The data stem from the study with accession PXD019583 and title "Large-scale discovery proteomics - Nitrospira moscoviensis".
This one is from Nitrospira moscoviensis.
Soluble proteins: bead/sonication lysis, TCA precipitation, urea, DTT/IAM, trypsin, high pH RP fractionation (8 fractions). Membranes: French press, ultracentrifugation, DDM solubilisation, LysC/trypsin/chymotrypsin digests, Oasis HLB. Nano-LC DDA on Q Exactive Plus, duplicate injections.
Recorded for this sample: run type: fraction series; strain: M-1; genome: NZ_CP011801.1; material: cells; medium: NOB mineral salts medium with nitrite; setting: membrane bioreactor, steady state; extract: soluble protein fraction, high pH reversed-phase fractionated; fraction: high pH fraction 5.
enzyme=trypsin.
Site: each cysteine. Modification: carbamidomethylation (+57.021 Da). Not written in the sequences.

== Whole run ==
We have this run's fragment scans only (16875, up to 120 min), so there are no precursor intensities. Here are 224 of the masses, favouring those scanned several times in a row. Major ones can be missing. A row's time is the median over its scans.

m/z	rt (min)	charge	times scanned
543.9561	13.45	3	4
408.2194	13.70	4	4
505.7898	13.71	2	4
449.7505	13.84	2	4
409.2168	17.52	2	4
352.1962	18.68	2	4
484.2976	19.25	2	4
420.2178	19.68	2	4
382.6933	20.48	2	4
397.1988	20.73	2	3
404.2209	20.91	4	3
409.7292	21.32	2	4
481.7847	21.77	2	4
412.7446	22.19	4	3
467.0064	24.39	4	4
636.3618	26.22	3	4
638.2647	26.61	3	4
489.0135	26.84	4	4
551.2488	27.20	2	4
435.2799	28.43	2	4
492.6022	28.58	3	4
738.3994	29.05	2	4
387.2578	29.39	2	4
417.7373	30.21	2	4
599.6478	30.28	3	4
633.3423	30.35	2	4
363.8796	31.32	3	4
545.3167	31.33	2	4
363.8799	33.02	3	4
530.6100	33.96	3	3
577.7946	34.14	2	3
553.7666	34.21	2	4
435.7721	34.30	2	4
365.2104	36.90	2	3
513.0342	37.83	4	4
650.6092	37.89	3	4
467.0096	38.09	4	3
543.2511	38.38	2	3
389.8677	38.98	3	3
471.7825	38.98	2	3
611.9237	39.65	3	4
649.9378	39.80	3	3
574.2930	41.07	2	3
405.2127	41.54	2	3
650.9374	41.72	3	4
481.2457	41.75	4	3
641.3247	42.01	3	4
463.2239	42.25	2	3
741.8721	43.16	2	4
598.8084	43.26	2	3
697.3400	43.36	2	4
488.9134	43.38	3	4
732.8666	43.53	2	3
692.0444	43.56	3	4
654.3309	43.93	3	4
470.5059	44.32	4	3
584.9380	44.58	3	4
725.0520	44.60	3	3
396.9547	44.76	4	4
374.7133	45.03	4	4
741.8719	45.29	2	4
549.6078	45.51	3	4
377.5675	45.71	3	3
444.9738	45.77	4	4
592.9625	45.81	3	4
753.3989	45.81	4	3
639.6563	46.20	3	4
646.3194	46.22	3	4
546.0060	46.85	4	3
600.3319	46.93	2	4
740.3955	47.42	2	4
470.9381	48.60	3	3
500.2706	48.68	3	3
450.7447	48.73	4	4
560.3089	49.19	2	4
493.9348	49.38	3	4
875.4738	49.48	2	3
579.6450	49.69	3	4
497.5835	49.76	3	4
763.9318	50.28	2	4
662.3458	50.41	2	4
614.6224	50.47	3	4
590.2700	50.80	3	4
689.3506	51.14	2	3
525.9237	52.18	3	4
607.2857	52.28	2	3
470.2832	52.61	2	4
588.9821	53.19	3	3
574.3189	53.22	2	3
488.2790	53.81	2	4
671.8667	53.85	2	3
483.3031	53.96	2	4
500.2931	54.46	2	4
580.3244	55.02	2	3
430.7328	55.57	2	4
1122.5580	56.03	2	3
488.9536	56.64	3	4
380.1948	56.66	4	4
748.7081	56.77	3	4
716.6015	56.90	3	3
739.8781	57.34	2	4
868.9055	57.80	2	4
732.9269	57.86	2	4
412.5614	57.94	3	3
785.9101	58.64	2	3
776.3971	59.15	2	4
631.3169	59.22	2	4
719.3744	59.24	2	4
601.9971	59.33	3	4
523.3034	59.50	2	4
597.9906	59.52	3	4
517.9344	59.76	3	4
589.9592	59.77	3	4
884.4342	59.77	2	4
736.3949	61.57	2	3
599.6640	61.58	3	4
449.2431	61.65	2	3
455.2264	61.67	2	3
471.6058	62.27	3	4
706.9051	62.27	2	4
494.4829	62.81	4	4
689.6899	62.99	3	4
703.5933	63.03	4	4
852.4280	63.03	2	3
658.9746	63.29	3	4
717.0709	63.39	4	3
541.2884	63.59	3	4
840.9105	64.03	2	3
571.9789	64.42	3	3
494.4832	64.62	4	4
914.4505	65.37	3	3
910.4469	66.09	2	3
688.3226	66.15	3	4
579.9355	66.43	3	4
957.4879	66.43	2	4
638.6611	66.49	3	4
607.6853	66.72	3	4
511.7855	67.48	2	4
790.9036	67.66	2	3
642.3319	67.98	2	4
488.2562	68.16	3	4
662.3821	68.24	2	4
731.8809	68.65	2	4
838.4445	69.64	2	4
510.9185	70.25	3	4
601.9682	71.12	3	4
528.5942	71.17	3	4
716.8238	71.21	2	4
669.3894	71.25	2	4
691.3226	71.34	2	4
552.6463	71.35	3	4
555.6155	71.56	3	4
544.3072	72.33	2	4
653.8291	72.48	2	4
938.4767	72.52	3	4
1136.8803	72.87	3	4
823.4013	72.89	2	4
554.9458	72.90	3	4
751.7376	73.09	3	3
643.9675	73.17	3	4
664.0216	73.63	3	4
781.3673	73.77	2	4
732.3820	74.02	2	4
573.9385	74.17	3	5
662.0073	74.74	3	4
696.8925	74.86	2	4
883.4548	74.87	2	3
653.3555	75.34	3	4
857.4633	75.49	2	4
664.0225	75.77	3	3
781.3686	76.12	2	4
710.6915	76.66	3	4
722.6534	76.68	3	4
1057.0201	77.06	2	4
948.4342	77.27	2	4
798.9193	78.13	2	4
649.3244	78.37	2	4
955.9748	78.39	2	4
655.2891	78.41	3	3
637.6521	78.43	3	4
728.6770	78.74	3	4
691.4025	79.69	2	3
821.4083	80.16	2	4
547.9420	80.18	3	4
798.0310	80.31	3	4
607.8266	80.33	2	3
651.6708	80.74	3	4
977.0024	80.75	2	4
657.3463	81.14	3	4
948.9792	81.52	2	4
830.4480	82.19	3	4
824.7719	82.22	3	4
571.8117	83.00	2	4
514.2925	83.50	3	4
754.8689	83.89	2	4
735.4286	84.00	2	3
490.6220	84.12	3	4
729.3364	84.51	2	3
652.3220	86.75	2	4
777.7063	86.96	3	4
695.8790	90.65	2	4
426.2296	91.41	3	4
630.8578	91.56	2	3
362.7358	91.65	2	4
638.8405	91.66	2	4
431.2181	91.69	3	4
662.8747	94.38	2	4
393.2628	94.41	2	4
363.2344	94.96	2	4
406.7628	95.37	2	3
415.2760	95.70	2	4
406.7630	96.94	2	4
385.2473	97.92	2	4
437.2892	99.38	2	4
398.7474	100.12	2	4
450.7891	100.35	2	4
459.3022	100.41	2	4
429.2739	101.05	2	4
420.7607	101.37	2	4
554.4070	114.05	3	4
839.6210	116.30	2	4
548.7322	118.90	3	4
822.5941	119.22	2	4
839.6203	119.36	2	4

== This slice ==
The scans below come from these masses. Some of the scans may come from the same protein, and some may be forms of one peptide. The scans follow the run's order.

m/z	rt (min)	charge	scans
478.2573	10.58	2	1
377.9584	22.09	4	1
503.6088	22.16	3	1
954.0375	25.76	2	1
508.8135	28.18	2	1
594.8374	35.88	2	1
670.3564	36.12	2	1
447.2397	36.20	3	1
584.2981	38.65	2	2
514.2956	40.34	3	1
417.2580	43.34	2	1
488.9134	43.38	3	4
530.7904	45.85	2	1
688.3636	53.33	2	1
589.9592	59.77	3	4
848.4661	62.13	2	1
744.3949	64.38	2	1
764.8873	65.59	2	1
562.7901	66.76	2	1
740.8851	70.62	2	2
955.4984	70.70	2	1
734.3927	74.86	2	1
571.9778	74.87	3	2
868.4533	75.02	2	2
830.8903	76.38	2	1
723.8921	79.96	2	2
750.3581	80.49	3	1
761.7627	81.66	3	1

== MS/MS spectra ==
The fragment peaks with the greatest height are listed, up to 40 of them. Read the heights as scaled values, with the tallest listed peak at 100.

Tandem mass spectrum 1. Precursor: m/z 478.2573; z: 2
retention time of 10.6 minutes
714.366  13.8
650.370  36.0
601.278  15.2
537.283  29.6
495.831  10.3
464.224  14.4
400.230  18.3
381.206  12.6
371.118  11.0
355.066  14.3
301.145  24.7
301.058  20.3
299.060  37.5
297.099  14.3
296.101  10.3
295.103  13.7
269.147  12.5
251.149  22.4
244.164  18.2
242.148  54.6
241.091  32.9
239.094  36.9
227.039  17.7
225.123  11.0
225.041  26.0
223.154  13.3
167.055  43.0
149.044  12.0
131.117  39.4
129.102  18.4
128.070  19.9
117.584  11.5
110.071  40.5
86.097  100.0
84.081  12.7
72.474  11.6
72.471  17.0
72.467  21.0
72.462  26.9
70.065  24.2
Ions assigned: 464.224 y4, 601.278 y5 +H, 301.145 y5²⁺, 714.366 y6 +L, 242.148 b2 +LQ, 400.230 y4-CH4SO, 537.283 y5-CH4SO, 269.147 y5-CH4SO²⁺, 650.370 y6-CH4SO, 225.123 b2-NH3, 86.097 imm L/I, 110.071 imm H
Best hit: LQLHAM[Oxidation]AR
ID confidence: 90%
Could also be: n/a
From: Peptidase C14 caspase domain-containing protein (NITMOv2_3684, A0A0K2GGK9)

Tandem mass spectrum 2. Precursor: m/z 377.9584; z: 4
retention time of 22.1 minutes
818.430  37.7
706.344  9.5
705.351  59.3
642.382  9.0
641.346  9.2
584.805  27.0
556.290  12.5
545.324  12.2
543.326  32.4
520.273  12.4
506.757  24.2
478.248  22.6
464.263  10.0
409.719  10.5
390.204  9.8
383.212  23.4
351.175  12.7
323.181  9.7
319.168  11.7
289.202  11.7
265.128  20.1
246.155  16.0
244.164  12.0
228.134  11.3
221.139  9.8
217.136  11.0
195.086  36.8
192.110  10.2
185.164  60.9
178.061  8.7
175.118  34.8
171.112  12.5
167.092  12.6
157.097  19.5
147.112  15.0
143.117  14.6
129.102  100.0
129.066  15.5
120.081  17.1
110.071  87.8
Ions assigned: 175.118 y1 +R, 246.155 y2 +A, 383.212 y3 +H, 192.110 y3²⁺, 520.273 y4 +H, 705.351 y6 +GQ, 818.430 y7 +L, 409.719 y7²⁺, 478.248 y8²⁺ +H, 319.168 y8³⁺, 506.757 y9²⁺ +G, 556.290 y10²⁺ +V, 584.805 y11²⁺ +G, 390.204 y11³⁺, 641.346 y12²⁺ +I, 129.066 b2 +AG, 228.134 b3 +V, 129.102 int. GV-CO, 143.117 int. IG-CO, 157.097 int. GV, 167.092 int. GH-CO, 171.112 int. IG, 195.086 int. GH, 351.175 int. GVGH, 110.071 imm H
Best hit: AGVIGVGHLGQHHAR
ID confidence: 99%
Could also be: n/a
From: Putative Oxidoreductase, Gfo/Idh/MocA family (NITMOv2_3534, A0A0K2GG66)

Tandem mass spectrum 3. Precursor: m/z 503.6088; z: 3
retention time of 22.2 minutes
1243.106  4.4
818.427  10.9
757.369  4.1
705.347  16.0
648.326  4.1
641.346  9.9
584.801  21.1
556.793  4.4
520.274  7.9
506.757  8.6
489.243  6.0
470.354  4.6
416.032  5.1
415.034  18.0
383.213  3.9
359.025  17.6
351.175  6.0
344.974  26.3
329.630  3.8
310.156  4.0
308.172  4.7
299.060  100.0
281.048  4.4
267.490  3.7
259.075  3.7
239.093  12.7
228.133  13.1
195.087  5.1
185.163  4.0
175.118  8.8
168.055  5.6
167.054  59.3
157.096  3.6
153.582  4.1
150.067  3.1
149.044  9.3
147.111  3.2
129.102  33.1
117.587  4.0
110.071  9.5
Same neutral mass as scan 2, in a different charge state and at about the same time. Shared peaks include that scan's y1, y3, y4, y6, y7, y9²⁺, y11²⁺ and y12²⁺.
Ions assigned: 175.118 y1 +R, 383.213 y3 +HA, 520.274 y4 +H, 648.326 y5 +Q, 705.347 y6 +G, 818.427 y7 +L, 506.757 y9²⁺ +GH, 584.801 y11²⁺ +GV, 641.346 y12²⁺ +I, 228.133 b3 +AGV, 351.175 int. GVGH, 110.071 imm H
Best hit: AGVIGVGHLGQHHAR
ID confidence: 99%
Could also be: n/a
From: Putative Oxidoreductase, Gfo/Idh/MocA family (NITMOv2_3534, A0A0K2GG66)

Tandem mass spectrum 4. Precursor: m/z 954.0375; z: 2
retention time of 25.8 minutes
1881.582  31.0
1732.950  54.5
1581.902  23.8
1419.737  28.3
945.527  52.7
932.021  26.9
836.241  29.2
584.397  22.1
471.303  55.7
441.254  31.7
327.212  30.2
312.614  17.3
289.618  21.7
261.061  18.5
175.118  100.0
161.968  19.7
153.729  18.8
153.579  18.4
Ions assigned: none made
Best hit: unidentified

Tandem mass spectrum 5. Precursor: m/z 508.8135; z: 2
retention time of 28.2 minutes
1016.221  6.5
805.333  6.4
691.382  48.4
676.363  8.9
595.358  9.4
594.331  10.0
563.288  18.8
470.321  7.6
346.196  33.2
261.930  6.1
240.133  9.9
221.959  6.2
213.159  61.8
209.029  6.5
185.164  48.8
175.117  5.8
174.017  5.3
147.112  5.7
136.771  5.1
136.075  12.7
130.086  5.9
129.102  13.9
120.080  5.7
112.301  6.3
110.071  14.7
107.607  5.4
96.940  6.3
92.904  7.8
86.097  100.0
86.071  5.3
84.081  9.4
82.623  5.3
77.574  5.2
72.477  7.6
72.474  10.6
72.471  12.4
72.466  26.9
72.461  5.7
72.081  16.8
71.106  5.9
Ions assigned: 147.112 y1 +K, 594.331 y5, 691.382 y6 +P, 346.196 y6²⁺, 213.159 b2 +IV, 129.102 y1-H2O, 130.086 y1-NH3, 185.164 a2, 72.081 imm V, 84.081 imm K-NH3, 86.097 imm L/I, 136.075 imm Y
Best hit: IVIPAGYRK
ID confidence: 98%
Could also be: n/a
From: Transcriptional regulator, AbrB family (NITMOv2_3010, A0A0K2GEP4)

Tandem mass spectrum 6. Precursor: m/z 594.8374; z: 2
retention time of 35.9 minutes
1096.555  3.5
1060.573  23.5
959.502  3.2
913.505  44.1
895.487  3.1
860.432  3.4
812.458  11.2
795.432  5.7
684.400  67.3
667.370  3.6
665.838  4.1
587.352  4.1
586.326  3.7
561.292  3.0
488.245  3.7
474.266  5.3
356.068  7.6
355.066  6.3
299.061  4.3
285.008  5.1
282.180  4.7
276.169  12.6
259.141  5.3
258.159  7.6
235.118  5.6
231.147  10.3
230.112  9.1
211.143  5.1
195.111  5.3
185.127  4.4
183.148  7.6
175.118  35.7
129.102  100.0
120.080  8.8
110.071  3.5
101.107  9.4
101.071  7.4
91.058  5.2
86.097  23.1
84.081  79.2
Ions assigned: 175.118 y1 +R, 474.266 y4 +ALD, 587.352 y5 +L, 684.400 y6 +P, 812.458 y7 +Q, 913.505 y8 +T, 1060.573 y9 +F, 276.169 b2 +KF, 667.370 y6-NH3, 795.432 y7-NH3, 895.487 y8-H2O, 258.159 b2-H2O, 259.141 b2-NH3, 488.245 b4-NH3, 101.107 a1, 586.326 precursor-NH3²⁺, 183.148 int. PL-CO, 185.127 int. LA, 211.143 int. PL, 230.112 int. TQ, 282.180 int. PLA, 84.081 imm K-NH3, 86.097 imm L/I, 101.071 imm Q, 120.080 imm F
Best hit: KFTQPLALDR
ID confidence: 99%
Could also be: n/a
From: EVE domain-containing protein (NITMOv2_4415, A0A0K2GIL6)

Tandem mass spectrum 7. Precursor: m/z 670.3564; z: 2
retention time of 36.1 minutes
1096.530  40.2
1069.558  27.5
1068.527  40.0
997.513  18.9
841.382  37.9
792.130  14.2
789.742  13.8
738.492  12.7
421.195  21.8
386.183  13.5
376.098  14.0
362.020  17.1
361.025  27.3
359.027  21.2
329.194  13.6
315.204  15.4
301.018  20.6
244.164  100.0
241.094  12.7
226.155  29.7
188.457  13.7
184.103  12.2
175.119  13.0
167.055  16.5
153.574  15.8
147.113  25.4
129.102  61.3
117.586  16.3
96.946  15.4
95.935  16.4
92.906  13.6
Ions assigned: 147.113 y1 +K, 244.164 y2 +P, 315.204 y3 +A, 841.382 b7, 421.195 b7²⁺, 1096.530 b10 +LAA, 129.102 y1-H2O, 226.155 y2-H2O
Best hit: RQSPGWELAAPK
ID confidence: 90%
Could also be: n/a
From: Acetate--CoA ligase (acsA, A0A0K2GF43)

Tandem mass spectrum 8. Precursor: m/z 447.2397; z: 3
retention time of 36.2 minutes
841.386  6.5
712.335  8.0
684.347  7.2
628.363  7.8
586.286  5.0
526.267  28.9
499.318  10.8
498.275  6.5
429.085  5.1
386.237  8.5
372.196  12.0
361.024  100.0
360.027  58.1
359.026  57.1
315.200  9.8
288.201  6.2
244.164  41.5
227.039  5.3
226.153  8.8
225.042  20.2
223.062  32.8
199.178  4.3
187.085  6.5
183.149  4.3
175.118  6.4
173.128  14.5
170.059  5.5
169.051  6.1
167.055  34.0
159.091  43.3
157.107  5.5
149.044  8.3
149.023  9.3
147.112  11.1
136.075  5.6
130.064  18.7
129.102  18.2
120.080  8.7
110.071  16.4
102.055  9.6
Same neutral mass as scan 7, in a different charge state and at about the same time. Recurring here: scan 7's b7, y1, y2 and y3.
Ions assigned: 147.112 y1 +K, 244.164 y2 +P, 315.200 y3 +A, 386.237 y4 +A, 499.318 y5 +L, 628.363 y6 +E, 372.196 b3 +RQS, 526.267 b5 +PG, 712.335 b6 +W, 841.386 b7 +E, 129.102 y1-H2O, 226.153 y2-H2O, 498.275 a5, 684.347 a6, 102.055 imm E, 159.091 imm W
Best hit: RQSPGWELAAPK
ID confidence: 99%
Could also be: n/a
From: Acetate--CoA ligase (acsA, A0A0K2GF43)

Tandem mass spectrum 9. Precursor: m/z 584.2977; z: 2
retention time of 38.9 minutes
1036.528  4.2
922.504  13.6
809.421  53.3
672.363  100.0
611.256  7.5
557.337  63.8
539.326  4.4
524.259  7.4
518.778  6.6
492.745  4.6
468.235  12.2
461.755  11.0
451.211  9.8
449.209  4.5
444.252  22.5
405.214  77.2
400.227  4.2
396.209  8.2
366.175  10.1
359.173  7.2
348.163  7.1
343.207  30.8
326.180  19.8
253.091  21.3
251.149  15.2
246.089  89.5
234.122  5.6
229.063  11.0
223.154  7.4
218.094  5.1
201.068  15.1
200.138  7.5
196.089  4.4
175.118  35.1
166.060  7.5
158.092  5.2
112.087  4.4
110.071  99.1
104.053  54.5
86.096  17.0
Ions assigned: 175.118 y1 +R, 343.207 y3 +PA, 444.252 y4 +T, 557.337 y5 +L, 672.363 y6 +D, 809.421 y7 +H, 405.214 y7²⁺, 922.504 y8 +L, 461.755 y8²⁺, 518.778 y9²⁺ +N, 246.089 b2 +MN, 359.173 b3 +L, 611.256 b5 +HD, 158.092 y1-NH3, 326.180 y3-NH3, 539.326 y5-H2O, 396.209 y7-H2O²⁺, 229.063 b2-NH3, 218.094 a2, 223.154 int. LH-CO, 251.149 int. LH, 253.091 int. HD, 366.175 int. LHD, 86.096 imm L/I, 104.053 imm M, 110.071 imm H, 112.087 imm R-NH3
Best hit: MNLHDLTPAR
ID confidence: 99%
Could also be: n/a
From: Large ribosomal subunit protein uL15 (rplO, A0A0K2G9M5)

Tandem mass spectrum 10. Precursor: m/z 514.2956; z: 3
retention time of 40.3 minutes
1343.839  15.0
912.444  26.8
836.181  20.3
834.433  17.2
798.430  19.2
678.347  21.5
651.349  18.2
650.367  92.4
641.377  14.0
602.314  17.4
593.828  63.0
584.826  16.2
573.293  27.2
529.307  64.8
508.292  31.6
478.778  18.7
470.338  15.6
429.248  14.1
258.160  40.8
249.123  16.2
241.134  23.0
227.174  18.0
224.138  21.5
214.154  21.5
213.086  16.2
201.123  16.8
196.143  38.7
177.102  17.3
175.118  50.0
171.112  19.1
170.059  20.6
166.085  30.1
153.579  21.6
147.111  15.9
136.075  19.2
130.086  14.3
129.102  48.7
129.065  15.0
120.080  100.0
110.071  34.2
Ions assigned: 175.118 y1 +R, 602.314 y5, 429.248 y7²⁺ +VR, 478.778 y8²⁺ +V, 529.307 y9²⁺ +T, 593.828 y10²⁺ +E, 650.367 y11²⁺ +L, 258.160 y2-H2O, 584.826 y10-H2O²⁺, 641.377 y11-H2O²⁺, 224.138 b2-H2O, 214.154 a2, 508.292 precursor-H2O³⁺, 201.123 int. TV, 227.174 int. LL
Best hit: QLLETVVRPQTTR
ID confidence: 99%
Could also be: n/a
From: DUF4359 domain-containing protein (NITMOv2_2306, A0A0K2GCN4)

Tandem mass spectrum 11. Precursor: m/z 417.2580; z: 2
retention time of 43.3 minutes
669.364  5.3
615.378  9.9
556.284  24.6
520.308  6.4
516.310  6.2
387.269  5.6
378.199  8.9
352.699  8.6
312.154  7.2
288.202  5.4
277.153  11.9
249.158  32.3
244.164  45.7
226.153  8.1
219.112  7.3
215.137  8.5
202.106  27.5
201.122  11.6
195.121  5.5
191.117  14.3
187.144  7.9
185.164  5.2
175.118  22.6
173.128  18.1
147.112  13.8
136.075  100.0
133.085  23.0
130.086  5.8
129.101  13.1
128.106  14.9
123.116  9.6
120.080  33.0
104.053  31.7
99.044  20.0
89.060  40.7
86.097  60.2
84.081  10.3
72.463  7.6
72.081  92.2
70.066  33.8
Ions assigned: 147.112 y1 +K, 244.164 y2 +P, 520.308 y4 +YL, 201.122 b2 +VT, 129.101 y1-H2O, 130.086 y1-NH3, 226.153 y2-H2O, 173.128 a2, 187.144 int. TI-CO, 215.137 int. TI, 249.158 int. IY-CO, 277.153 int. IY, 378.199 int. TIY, 70.066 imm P, 72.081 imm V, 84.081 imm K-NH3, 86.097 imm L/I, 136.075 imm Y
Best hit: VTIYLPK
ID confidence: 95%
Could also be: n/a
From: Acetate--CoA ligase (acsA, A0A0K2GF43)

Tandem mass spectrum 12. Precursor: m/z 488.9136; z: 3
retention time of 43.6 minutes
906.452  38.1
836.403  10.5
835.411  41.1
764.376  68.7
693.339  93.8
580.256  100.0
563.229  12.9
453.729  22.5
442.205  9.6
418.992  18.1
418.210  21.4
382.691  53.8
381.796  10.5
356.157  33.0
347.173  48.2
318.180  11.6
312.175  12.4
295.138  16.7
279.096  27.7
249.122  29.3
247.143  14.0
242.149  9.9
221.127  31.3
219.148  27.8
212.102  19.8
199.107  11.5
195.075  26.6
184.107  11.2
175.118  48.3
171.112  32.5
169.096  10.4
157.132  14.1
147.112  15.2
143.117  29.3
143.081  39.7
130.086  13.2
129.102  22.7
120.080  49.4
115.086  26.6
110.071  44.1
Ions assigned: 175.118 y1 +R, 312.175 y2 +H, 580.256 y5 +NGN[Ammonia-loss], 693.339 y6 +L, 347.173 y6²⁺, 764.376 y7 +A, 382.691 y7²⁺, 835.411 y8 +A, 418.210 y8²⁺, 906.452 y9 +A, 453.729 y9²⁺, 212.102 b2 +NP, 563.229 y5-NH3, 195.075 b2-NH3, 295.138 b3-H2O, 442.205 b4-H2O, 184.107 a2, 115.086 int. AA-CO, 143.081 int. AA, 143.117 int. VA-CO, 171.112 int. VA, 199.107 int. PT, 219.148 int. FV-CO, 221.127 int. TF-CO, 242.149 int. VAA, 247.143 int. FV, 249.122 int. TF, 318.180 int. FVA, 110.071 imm H, 120.080 imm F
Best hit: NPTFVAAALNGN[Ammonia-loss]HR
ID confidence: 40%
Could also be: NPTFVAAALN[Ammonia-loss]GNHR (confidence 35%)
Same sequence; the site is what is uncertain.
From: Cyanate hydratase (cynS, A0A0K2GAS4), if the peptide is right

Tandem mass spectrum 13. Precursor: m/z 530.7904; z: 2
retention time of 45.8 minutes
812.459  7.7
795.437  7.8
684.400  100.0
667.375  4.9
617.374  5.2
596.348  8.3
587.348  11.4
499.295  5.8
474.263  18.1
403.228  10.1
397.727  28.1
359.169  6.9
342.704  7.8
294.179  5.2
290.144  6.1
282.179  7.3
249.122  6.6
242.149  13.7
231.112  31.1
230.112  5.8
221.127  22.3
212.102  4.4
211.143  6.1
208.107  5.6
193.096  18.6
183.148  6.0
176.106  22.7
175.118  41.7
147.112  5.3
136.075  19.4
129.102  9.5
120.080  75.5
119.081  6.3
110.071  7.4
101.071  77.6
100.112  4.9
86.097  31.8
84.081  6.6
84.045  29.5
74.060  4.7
Compared with scan 6, the neutral mass is about 128.09 Da lighter. Recurring here: scan 6's y1, y4, y5, y6 and y7.
Ions assigned: 175.118 y1 +R, 290.144 y2 +D, 403.228 y3 +L, 474.263 y4 +A, 587.348 y5 +L, 294.179 y5²⁺, 684.400 y6 +P, 342.704 y6²⁺, 812.459 y7 +Q, 249.122 b2 +FT, 667.375 y6-NH3, 795.437 y7-NH3, 397.727 y7-H2O²⁺, 231.112 b2-H2O, 359.169 b3-H2O, 221.127 a2, 183.148 int. PL-CO, 211.143 int. PL, 212.102 int. TQ-H2O, 230.112 int. TQ, 282.179 int. PLA, 74.060 imm T, 84.045 imm Q-NH3, 86.097 imm L/I, 101.071 imm Q, 120.080 imm F
Best hit: FTQPLALDR
ID confidence: 99%
Could also be: n/a
From: EVE domain-containing protein (NITMOv2_4415, A0A0K2GIL6)

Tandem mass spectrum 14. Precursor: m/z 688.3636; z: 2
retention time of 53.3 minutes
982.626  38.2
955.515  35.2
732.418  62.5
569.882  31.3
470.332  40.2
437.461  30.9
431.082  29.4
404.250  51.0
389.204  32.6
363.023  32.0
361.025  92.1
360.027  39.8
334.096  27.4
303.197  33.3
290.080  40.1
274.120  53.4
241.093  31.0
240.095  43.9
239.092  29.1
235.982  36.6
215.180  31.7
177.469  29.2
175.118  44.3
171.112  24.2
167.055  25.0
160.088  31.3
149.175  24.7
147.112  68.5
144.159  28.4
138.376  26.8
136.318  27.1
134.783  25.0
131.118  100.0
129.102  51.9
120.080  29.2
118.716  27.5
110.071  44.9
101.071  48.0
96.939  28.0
Ions assigned: 147.112 y1 +K, 303.197 y3 +GV, 404.250 y4 +T, 732.418 y7 +SQI, 274.120 b2 +LC, 129.102 y1-H2O, 101.071 imm Q
Best hit: LCEQISQITGVK
ID confidence: 90%
Could also be: n/a
From: Na+-translocating membrane potential-generating system MpsC domain-containing protein (NITMOv2_4852, A0A0K2GJU0)

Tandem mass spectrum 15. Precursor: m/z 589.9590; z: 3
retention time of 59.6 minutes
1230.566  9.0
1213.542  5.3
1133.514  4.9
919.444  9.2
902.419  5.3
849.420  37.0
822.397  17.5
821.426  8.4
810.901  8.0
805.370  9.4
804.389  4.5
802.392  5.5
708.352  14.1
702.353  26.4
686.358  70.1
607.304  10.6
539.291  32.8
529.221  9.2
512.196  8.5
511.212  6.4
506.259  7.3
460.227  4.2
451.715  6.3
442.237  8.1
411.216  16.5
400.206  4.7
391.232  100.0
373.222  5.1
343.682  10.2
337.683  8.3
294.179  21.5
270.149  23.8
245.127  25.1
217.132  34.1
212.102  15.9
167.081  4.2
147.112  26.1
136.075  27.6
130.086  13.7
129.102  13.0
Ions assigned: 147.112 y1 +K, 294.179 y2 +F, 391.232 y3 +P, 506.259 y4 +D, 607.304 y5 +T, 708.352 y6 +T, 822.397 y7 +N, 919.444 y8 +P, 460.227 y8²⁺, 810.901 y14²⁺, 245.127 b2 +FP, 686.358 b6, 343.682 b6²⁺, 849.420 b7 +Y, 129.102 y1-H2O, 130.086 y1-NH3, 373.222 y3-H2O, 804.389 y7-H2O, 805.370 y7-NH3, 902.419 y8-NH3, 451.715 y8-NH3²⁺, 217.132 a2, 821.426 a7, 212.102 int. PN, 442.237 int. VRAD, 529.221 int. PNTTD, 539.291 int. PVRAD, 702.353 int. PVRADY, 136.075 imm Y
Best hit: FPVRADYPNTTDPFK
ID confidence: 99%
Could also be: n/a
From: Cyanate hydratase (cynS, A0A0K2GAS4)

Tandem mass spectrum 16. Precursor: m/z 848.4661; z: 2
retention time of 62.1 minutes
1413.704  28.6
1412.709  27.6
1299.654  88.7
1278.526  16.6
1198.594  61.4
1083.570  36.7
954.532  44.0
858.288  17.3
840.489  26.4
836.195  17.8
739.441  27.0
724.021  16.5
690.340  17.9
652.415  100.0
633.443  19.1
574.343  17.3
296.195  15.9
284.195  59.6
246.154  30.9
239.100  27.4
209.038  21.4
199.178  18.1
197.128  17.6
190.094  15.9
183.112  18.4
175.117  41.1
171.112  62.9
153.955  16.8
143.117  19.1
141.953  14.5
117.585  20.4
Ions assigned: 175.117 y1 +R, 246.154 y2 +A, 652.415 y6, 739.441 y7 +S, 840.489 y8 +T, 954.532 y9 +N, 1083.570 y10 +E, 1198.594 y11 +D, 1299.654 y12 +T, 171.112 b2 +VA, 284.195 b3 +I, 143.117 a2, 197.128 int. PV
Best hit: VAILTDENTSPPVLAR
ID confidence: 99%
Could also be: n/a
From: Precorrin-6Y C(5,15)-methyltransferase (Decarboxylating) (cobL, A0A0K2GAP8)

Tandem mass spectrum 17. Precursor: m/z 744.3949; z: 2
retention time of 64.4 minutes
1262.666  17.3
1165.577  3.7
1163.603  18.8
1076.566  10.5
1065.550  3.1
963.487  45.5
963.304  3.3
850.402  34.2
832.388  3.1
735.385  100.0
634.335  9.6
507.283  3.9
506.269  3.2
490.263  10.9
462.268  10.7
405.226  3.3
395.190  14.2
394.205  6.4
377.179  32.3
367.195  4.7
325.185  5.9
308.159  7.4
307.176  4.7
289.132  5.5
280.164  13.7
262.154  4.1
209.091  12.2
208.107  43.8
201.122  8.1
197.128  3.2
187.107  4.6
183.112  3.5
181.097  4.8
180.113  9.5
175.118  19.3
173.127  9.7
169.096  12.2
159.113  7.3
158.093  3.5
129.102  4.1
Ions assigned: 175.118 y1 +R, 405.226 y3 +VM, 506.269 y4 +T, 634.335 y6 +GA, 735.385 y7 +T, 850.402 y8 +D, 963.487 y9 +L, 1076.566 y10 +I, 1163.603 y11 +S, 1262.666 y12 +V, 325.185 b3 +QPV, 158.093 y1-NH3, 289.132 y2-NH3, 832.388 y8-H2O, 208.107 b2-H2O, 209.091 b2-NH3, 307.176 b3-H2O, 308.159 b3-NH3, 394.205 b4-H2O, 395.190 b4-NH3, 1065.550 b11-H2O, 159.113 int. VS-CO, 169.096 int. VS-H2O, 173.127 int. SI-CO, 183.112 int. SI-H2O, 187.107 int. VS, 197.128 int. PV, 201.122 int. SI
Best hit: QPVSILDTGATVMR
ID confidence: 99%
Could also be: n/a
From: Uncharacterized protein (NITMOv2_4502, A0A0K2GIW1)

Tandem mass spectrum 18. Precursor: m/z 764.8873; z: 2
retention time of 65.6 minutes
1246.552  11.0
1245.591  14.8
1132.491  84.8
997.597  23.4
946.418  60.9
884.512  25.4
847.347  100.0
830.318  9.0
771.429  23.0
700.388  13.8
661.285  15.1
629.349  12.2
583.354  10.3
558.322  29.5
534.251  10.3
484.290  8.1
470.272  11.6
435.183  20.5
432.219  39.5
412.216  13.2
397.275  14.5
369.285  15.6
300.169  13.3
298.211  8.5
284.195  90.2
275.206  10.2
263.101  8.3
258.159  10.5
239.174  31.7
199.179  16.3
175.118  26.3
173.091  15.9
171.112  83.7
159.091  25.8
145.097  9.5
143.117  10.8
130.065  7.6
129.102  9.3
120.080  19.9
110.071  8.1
Ions assigned: 175.118 y1 +R, 432.219 y3 +QE, 661.285 y5 +ND, 847.347 y7 +GE, 946.418 y8 +V, 1132.491 y9 +W, 1245.591 y10 +I, 171.112 b2 +VA, 284.195 b3 +L, 397.275 b4 +I, 583.354 b5 +W, 830.318 y7-NH3, 143.117 a2, 369.285 a4, 298.211 int. ALI, 300.169 int. IW, 484.290 int. ALIW, 159.091 imm W
Best hit: VALIWVGENDQER
ID confidence: 99%
Could also be: n/a
From: Acetate--CoA ligase (acsA, A0A0K2GF43)

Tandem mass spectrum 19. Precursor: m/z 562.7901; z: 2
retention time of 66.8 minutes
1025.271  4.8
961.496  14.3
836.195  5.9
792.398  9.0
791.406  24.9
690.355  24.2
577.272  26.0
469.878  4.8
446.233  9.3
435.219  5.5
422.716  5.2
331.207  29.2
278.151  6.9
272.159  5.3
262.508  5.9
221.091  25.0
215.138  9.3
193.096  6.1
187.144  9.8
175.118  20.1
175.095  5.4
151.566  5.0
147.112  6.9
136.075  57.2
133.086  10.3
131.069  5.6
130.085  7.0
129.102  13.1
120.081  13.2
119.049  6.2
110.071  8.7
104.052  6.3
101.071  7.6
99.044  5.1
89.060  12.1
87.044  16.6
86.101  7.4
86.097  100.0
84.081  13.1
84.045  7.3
Ions assigned: 175.118 y1 +R, 331.207 y3 +VG, 446.233 y4 +D, 577.272 y5 +M, 690.355 y6 +L, 791.406 y7 +T, 961.496 y9 +GL, 221.091 b2 +YG, 435.219 b4 +LT, 193.096 a2, 187.144 int. LT-CO, 215.138 int. LT, 272.159 int. GLT, 86.097 imm L/I, 104.052 imm M, 136.075 imm Y
Best hit: YGLTLMDVGR
ID confidence: 99%
Could also be: n/a
From: Putative cation efflux system protein SilA (silA, A0A0K2GBM3)

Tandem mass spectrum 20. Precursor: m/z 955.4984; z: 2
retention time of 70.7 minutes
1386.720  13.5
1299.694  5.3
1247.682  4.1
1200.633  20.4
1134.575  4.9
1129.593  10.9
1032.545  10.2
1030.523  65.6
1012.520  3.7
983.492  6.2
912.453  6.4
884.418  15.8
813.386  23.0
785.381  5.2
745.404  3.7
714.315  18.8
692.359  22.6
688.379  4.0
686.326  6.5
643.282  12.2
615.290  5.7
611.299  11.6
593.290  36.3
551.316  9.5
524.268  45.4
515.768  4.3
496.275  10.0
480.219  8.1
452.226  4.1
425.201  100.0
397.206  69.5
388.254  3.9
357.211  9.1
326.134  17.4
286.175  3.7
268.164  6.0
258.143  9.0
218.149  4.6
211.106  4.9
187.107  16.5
Ions assigned: 218.149 y2 +AK, 388.254 y4 +AV, 551.316 y5 +Y, 688.379 y6 +H, 745.404 y7 +G, 1030.523 y10 +PTS, 515.768 y10²⁺, 1129.593 y11 +V, 1200.633 y12 +A, 1299.694 y13 +V, 1386.720 y14 +S, 211.106 b2 +[Gln->pyro-Glu]-QV, 326.134 b3 +D, 425.201 b4 +V, 524.268 b5 +V, 611.299 b6 +S, 1012.520 y10-H2O, 593.290 b6-H2O, 692.359 b7-H2O, 397.206 a4, 496.275 a5, 187.107 int. VS, 258.143 int. SVA, 268.164 int. AVP, 286.175 int. VVS, 357.211 int. VSVA, 480.219 int. PTSGH, 643.282 int. PTSGHY
Best hit: [Gln->pyro-Glu]-QVDVVSVAVPTSGHYAVAK
ID confidence: 99%
Could also be: n/a
From: Putative Oxidoreductase, Gfo/Idh/MocA family (NITMOv2_3534, A0A0K2GG66)

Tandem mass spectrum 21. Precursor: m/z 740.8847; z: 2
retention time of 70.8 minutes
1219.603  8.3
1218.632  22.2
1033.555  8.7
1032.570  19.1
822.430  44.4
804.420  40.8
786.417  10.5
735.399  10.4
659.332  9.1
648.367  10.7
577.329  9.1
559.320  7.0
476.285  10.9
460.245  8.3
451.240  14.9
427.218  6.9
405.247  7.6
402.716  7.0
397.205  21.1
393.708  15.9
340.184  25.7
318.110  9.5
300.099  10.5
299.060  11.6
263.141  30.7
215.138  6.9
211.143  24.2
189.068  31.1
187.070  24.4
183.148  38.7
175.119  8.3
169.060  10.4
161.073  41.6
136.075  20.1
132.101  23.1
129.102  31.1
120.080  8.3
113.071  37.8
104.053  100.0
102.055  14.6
Ions assigned: 132.101 y1 +L, 263.141 y2 +M, 659.332 y6, 405.247 b3 +KLY, 476.285 b4 +A, 577.329 b5 +T, 648.367 b6 +A, 735.399 b7 +S, 822.430 b8 +S, 460.245 b9²⁺ +P, 1032.570 b10 +I, 1218.632 b12 +EG, 559.320 b5-H2O, 804.420 b8-H2O, 402.716 b8-H2O²⁺, 451.240 b9-H2O²⁺, 161.073 int. GM-CO, 169.060 int. EG-H2O, 183.148 int. PI-CO, 187.070 int. EG, 189.068 int. GM, 211.143 int. PI, 300.099 int. EGM-H2O, 318.110 int. EGM, 340.184 int. PIE, 397.205 int. PIEG, 427.218 int. SPIE, 102.055 imm E, 104.053 imm M, 136.075 imm Y
Best hit: KLYATASSPIEGML
ID confidence: 99%
Could also be: n/a
From: Thiazole synthase (thiG, A0A0K2GH65)

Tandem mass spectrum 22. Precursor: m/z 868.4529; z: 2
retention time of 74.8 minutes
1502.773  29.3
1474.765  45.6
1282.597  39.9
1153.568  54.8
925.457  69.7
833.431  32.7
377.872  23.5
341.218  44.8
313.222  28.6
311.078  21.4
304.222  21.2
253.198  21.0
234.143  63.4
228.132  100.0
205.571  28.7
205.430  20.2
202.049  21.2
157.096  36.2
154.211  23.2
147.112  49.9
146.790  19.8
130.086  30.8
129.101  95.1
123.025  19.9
Ions assigned: 147.112 y1 +K, 234.143 y2 +S, 925.457 y9, 1153.568 y11 +LD, 1282.597 y12 +E, 157.096 b2 +VG, 228.132 b3 +A, 341.218 b4 +L, 1502.773 b15, 130.086 y1-NH3, 129.101 a2, 313.222 a4, 1474.765 a15
Best hit: VGALLELDGPTTEALSK and a sodium ion in place of a proton (+21.982 Da), position not fixed by the fragments
ID confidence: 90%
Could also be: n/a
From: Cyanate hydratase (cynS, A0A0K2GAS4)

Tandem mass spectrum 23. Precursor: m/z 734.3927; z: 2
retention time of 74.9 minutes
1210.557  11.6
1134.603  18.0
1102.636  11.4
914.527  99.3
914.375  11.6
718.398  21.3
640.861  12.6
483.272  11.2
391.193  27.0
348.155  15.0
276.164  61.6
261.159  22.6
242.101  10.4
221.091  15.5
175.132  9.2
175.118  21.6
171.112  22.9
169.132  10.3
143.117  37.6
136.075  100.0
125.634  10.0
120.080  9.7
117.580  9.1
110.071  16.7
Ions assigned: 175.118 y1 +R, 276.164 y2 +T, 718.398 y6, 914.527 y8 +PV, 1134.603 y10 +GY, 171.112 b2 +AV, 391.193 b4 +YG, 143.117 a2, 221.091 int. YG, 136.075 imm Y
Best hit: AVYGYPVTILDTR
ID confidence: 99%
Could also be: n/a
From: Probable nicotinate-nucleotide pyrophosphorylase [carboxylating] (nadC, A0A0K2GD52)

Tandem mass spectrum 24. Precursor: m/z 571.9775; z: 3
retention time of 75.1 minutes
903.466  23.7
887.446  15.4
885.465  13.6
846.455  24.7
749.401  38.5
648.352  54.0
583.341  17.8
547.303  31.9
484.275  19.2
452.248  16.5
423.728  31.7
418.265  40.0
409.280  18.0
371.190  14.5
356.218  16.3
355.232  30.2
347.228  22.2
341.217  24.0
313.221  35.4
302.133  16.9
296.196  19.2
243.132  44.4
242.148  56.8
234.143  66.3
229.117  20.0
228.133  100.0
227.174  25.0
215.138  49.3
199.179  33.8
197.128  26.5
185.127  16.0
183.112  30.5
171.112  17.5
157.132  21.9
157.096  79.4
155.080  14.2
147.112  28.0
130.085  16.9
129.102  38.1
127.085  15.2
Against scan 22, the neutral mass is about 21.98 Da lighter. Shared peaks include scan 22's b2, b3, b4, y1 and y2. Moved by the same mass: that scan's y9 to 903.466.
Ions assigned: 147.112 y1 +K, 234.143 y2 +S, 347.228 y3 +L, 418.265 y4 +A, 547.303 y5 +E, 648.352 y6 +T, 749.401 y7 +T, 846.455 y8 +P, 423.728 y8²⁺, 903.466 y9 +G, 452.248 y9²⁺, 157.096 b2 +VG, 228.133 b3 +A, 341.217 b4 +L, 583.341 b6 +LE, 130.085 y1-NH3, 885.465 y9-H2O, 129.102 a2, 313.221 a4, 127.085 int. GP-CO, 155.080 int. GP, 157.132 int. AL-CO, 185.127 int. AL, 199.179 int. LL-CO, 215.138 int. LE-CO, 227.174 int. LL, 229.117 int. LD, 242.148 int. GAL, 243.132 int. LE, 302.133 int. TEA, 355.232 int. GALL, 356.218 int. LLE
Best hit: VGALLELDGPTTEALSK
ID confidence: 99%
Could also be: n/a
From: Cyanate hydratase (cynS, A0A0K2GAS4)

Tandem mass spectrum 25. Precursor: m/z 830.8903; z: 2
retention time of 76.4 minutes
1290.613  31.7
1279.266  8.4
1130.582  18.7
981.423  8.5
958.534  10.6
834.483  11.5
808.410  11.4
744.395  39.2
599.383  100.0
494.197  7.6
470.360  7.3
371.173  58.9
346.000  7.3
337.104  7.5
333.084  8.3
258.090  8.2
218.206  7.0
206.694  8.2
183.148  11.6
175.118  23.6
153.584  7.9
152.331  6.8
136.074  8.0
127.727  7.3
Ions assigned: 175.118 y1 +R, 599.383 y5, 958.534 y8 +IMD, 1130.582 y10 +GD, 1290.613 y11 +C, 258.090 b2 +CP, 371.173 b3 +I, 333.084 int. CGD
Best hit: CPICGDIMDPTILR
ID confidence: 90%
Could also be: n/a
From: Uncharacterized protein (NITMOv2_4040, A0A0K2GHV4)

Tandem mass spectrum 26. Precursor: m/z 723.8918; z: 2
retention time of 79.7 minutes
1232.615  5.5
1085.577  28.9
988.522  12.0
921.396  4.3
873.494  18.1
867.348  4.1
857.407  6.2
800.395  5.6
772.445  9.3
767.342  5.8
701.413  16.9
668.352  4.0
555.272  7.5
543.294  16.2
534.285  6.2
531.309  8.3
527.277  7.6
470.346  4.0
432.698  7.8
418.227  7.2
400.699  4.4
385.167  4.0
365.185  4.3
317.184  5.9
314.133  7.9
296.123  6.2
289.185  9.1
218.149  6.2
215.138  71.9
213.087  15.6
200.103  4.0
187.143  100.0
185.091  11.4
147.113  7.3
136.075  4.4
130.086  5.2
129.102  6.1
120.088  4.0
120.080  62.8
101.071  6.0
Ions assigned: 147.113 y1 +K, 218.149 y2 +A, 289.185 y3 +A, 418.227 y4 +E, 531.309 y5 +I, 701.413 y7 +GL, 772.445 y8 +A, 873.494 y9 +T, 988.522 y10 +D, 1085.577 y11 +P, 543.294 y11²⁺, 215.138 b2 +TL, 129.102 y1-H2O, 130.086 y1-NH3, 534.285 y11-H2O²⁺, 187.143 a2, 185.091 int. PD-CO, 213.087 int. PD, 296.123 int. PDT-H2O, 314.133 int. PDT, 385.167 int. PDTA, 555.272 int. PDTAGL, 120.080 imm F
Best hit: TLFPDTAGLIEAAK
ID confidence: 99%
Could also be: n/a
From: Thiazole synthase (thiG, A0A0K2GH65)

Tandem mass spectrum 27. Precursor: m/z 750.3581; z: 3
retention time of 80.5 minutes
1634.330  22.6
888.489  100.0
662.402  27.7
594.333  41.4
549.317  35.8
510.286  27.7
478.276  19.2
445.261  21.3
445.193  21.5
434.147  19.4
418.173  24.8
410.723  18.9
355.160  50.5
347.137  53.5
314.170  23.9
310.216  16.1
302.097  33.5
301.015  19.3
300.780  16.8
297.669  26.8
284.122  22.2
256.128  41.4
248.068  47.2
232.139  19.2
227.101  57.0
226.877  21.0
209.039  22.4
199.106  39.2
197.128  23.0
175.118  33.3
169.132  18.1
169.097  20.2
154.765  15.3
Ions assigned: 175.118 y1 +R, 232.139 y2 +G, 478.276 y4 +FV, 549.317 y5 +A, 662.402 y6 +I, 888.489 y8 +PE, 248.068 b2 +SC, 347.137 b3 +V, 418.173 b4 +A, 256.128 int. GTP, 284.122 int. PAD, 314.170 int. EIA, 355.160 int. PEQ
Best hit: SCVAPEQFPADGTPEIAFVGR as its M+1 isotope
ID confidence: 90%
Could also be: n/a
From: Probable GTP-binding protein EngB (engB, A0A0K2GJ84)

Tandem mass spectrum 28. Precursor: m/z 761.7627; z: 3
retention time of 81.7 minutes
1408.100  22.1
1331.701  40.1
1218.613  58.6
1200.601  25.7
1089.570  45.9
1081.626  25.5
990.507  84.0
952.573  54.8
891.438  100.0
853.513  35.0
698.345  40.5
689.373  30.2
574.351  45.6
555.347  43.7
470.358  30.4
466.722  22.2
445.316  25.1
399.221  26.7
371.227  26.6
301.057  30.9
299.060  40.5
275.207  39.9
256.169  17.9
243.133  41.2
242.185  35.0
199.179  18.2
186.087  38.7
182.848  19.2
Ions assigned: 275.207 y2 +KK, 445.316 y4 +GI, 574.351 y5 +E, 689.373 y6 +D, 891.438 y8 +SD, 990.507 y9 +V, 1089.570 y10 +V, 1218.613 y11 +E, 1331.701 y12 +L, 242.185 b2 +IK, 371.227 b3 +E, 555.347 b5 +LA, 853.513 b8 +LGQ, 952.573 b9 +V, 1200.601 y11-H2O, 186.087 int. GQ, 243.133 int. EL
Best hit: IKELALGQVLEVVSDDEGIKK
ID confidence: 99%
Could also be: n/a
From: Putative Sulfurtransferase TusA (NITMOv2_4517, A0A0K2GIX5)

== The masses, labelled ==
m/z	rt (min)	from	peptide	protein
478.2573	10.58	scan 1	LQLHAM[Oxidation]AR	Peptidase C14 caspase domain-containing protein (A0A0K2GGK9)
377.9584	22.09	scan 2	AGVIGVGHLGQHHAR	Putative Oxidoreductase, Gfo/Idh/MocA family (A0A0K2GG66)
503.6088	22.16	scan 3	AGVIGVGHLGQHHAR	Putative Oxidoreductase, Gfo/Idh/MocA family (A0A0K2GG66)
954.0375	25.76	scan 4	unassigned	-
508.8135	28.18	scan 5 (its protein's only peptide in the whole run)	IVIPAGYRK	Transcriptional regulator, AbrB family (A0A0K2GEP4) (rests on one peptide)
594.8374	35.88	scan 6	KFTQPLALDR	EVE domain-containing protein (A0A0K2GIL6)
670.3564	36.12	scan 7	RQSPGWELAAPK	acsA
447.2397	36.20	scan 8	RQSPGWELAAPK	acsA
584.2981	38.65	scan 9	MNLHDLTPAR	rplO
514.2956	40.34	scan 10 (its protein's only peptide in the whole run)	QLLETVVRPQTTR	DUF4359 domain-containing protein (A0A0K2GCN4) (rests on one peptide)
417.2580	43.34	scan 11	VTIYLPK	acsA
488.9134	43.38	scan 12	NPTFVAAALNGN[Ammonia-loss]HR (only a guess)	cynS, if the peptide is right
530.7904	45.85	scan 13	FTQPLALDR	EVE domain-containing protein (A0A0K2GIL6)
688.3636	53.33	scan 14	LCEQISQITGVK	Na+-translocating membrane potential-generating system MpsC domain-containing protein (A0A0K2GJU0)
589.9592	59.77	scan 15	FPVRADYPNTTDPFK	cynS
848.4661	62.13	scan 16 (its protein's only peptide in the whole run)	VAILTDENTSPPVLAR	cobL (rests on one peptide)
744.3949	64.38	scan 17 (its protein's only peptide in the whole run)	QPVSILDTGATVMR	Uncharacterized protein (A0A0K2GIW1) (rests on one peptide)
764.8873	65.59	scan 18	VALIWVGENDQER	acsA
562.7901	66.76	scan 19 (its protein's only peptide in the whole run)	YGLTLMDVGR	silA (rests on one peptide)
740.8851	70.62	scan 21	KLYATASSPIEGML	thiG
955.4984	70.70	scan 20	[Gln->pyro-Glu]-QVDVVSVAVPTSGHYAVAK	Putative Oxidoreductase, Gfo/Idh/MocA family (A0A0K2GG66)
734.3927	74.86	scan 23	AVYGYPVTILDTR	nadC
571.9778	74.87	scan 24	VGALLELDGPTTEALSK	cynS
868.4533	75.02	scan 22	VGALLELDGPTTEALSK and a sodium ion in place of a proton (+21.982 Da), position not fixed by the fragments	cynS
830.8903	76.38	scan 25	CPICGDIMDPTILR	Uncharacterized protein (A0A0K2GHV4)
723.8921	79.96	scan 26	TLFPDTAGLIEAAK	thiG
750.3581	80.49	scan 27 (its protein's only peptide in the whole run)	SCVAPEQFPADGTPEIAFVGR as its M+1 isotope	engB (rests on one peptide)
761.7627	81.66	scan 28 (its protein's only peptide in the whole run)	IKELALGQVLEVVSDDEGIKK	Putative Sulfurtransferase TusA (A0A0K2GIX5) (rests on one peptide)

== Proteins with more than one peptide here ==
- Scans 2, 3 and 20: 2 peptides of Putative Oxidoreductase, Gfo/Idh/MocA family (NITMOv2_3534, A0A0K2GG66). These scans cover residues 6-20 and 62-80 of its 317 residues.
- Scans 6 and 13: 2 peptides of EVE domain-containing protein (NITMOv2_4415, A0A0K2GIL6). These scans cover residues 117-126 of its 164 residues.
- Scans 7, 8, 11 and 18: 3 peptides of Acetate--CoA ligase (acsA, A0A0K2GF43). These scans cover residues 96-108, 137-143 and 222-233 of its 629 residues.
- Scans 15, 22 and 24: 2 peptides of Cyanate hydratase (cynS, A0A0K2GAS4). These scans cover residues 53-84 of its 146 residues. Scan 12 may belong here too.
- Scans 21 and 26: 2 peptides of Thiazole synthase (thiG, A0A0K2GH65). These scans cover residues 109-122 and 244-257 of its 257 residues.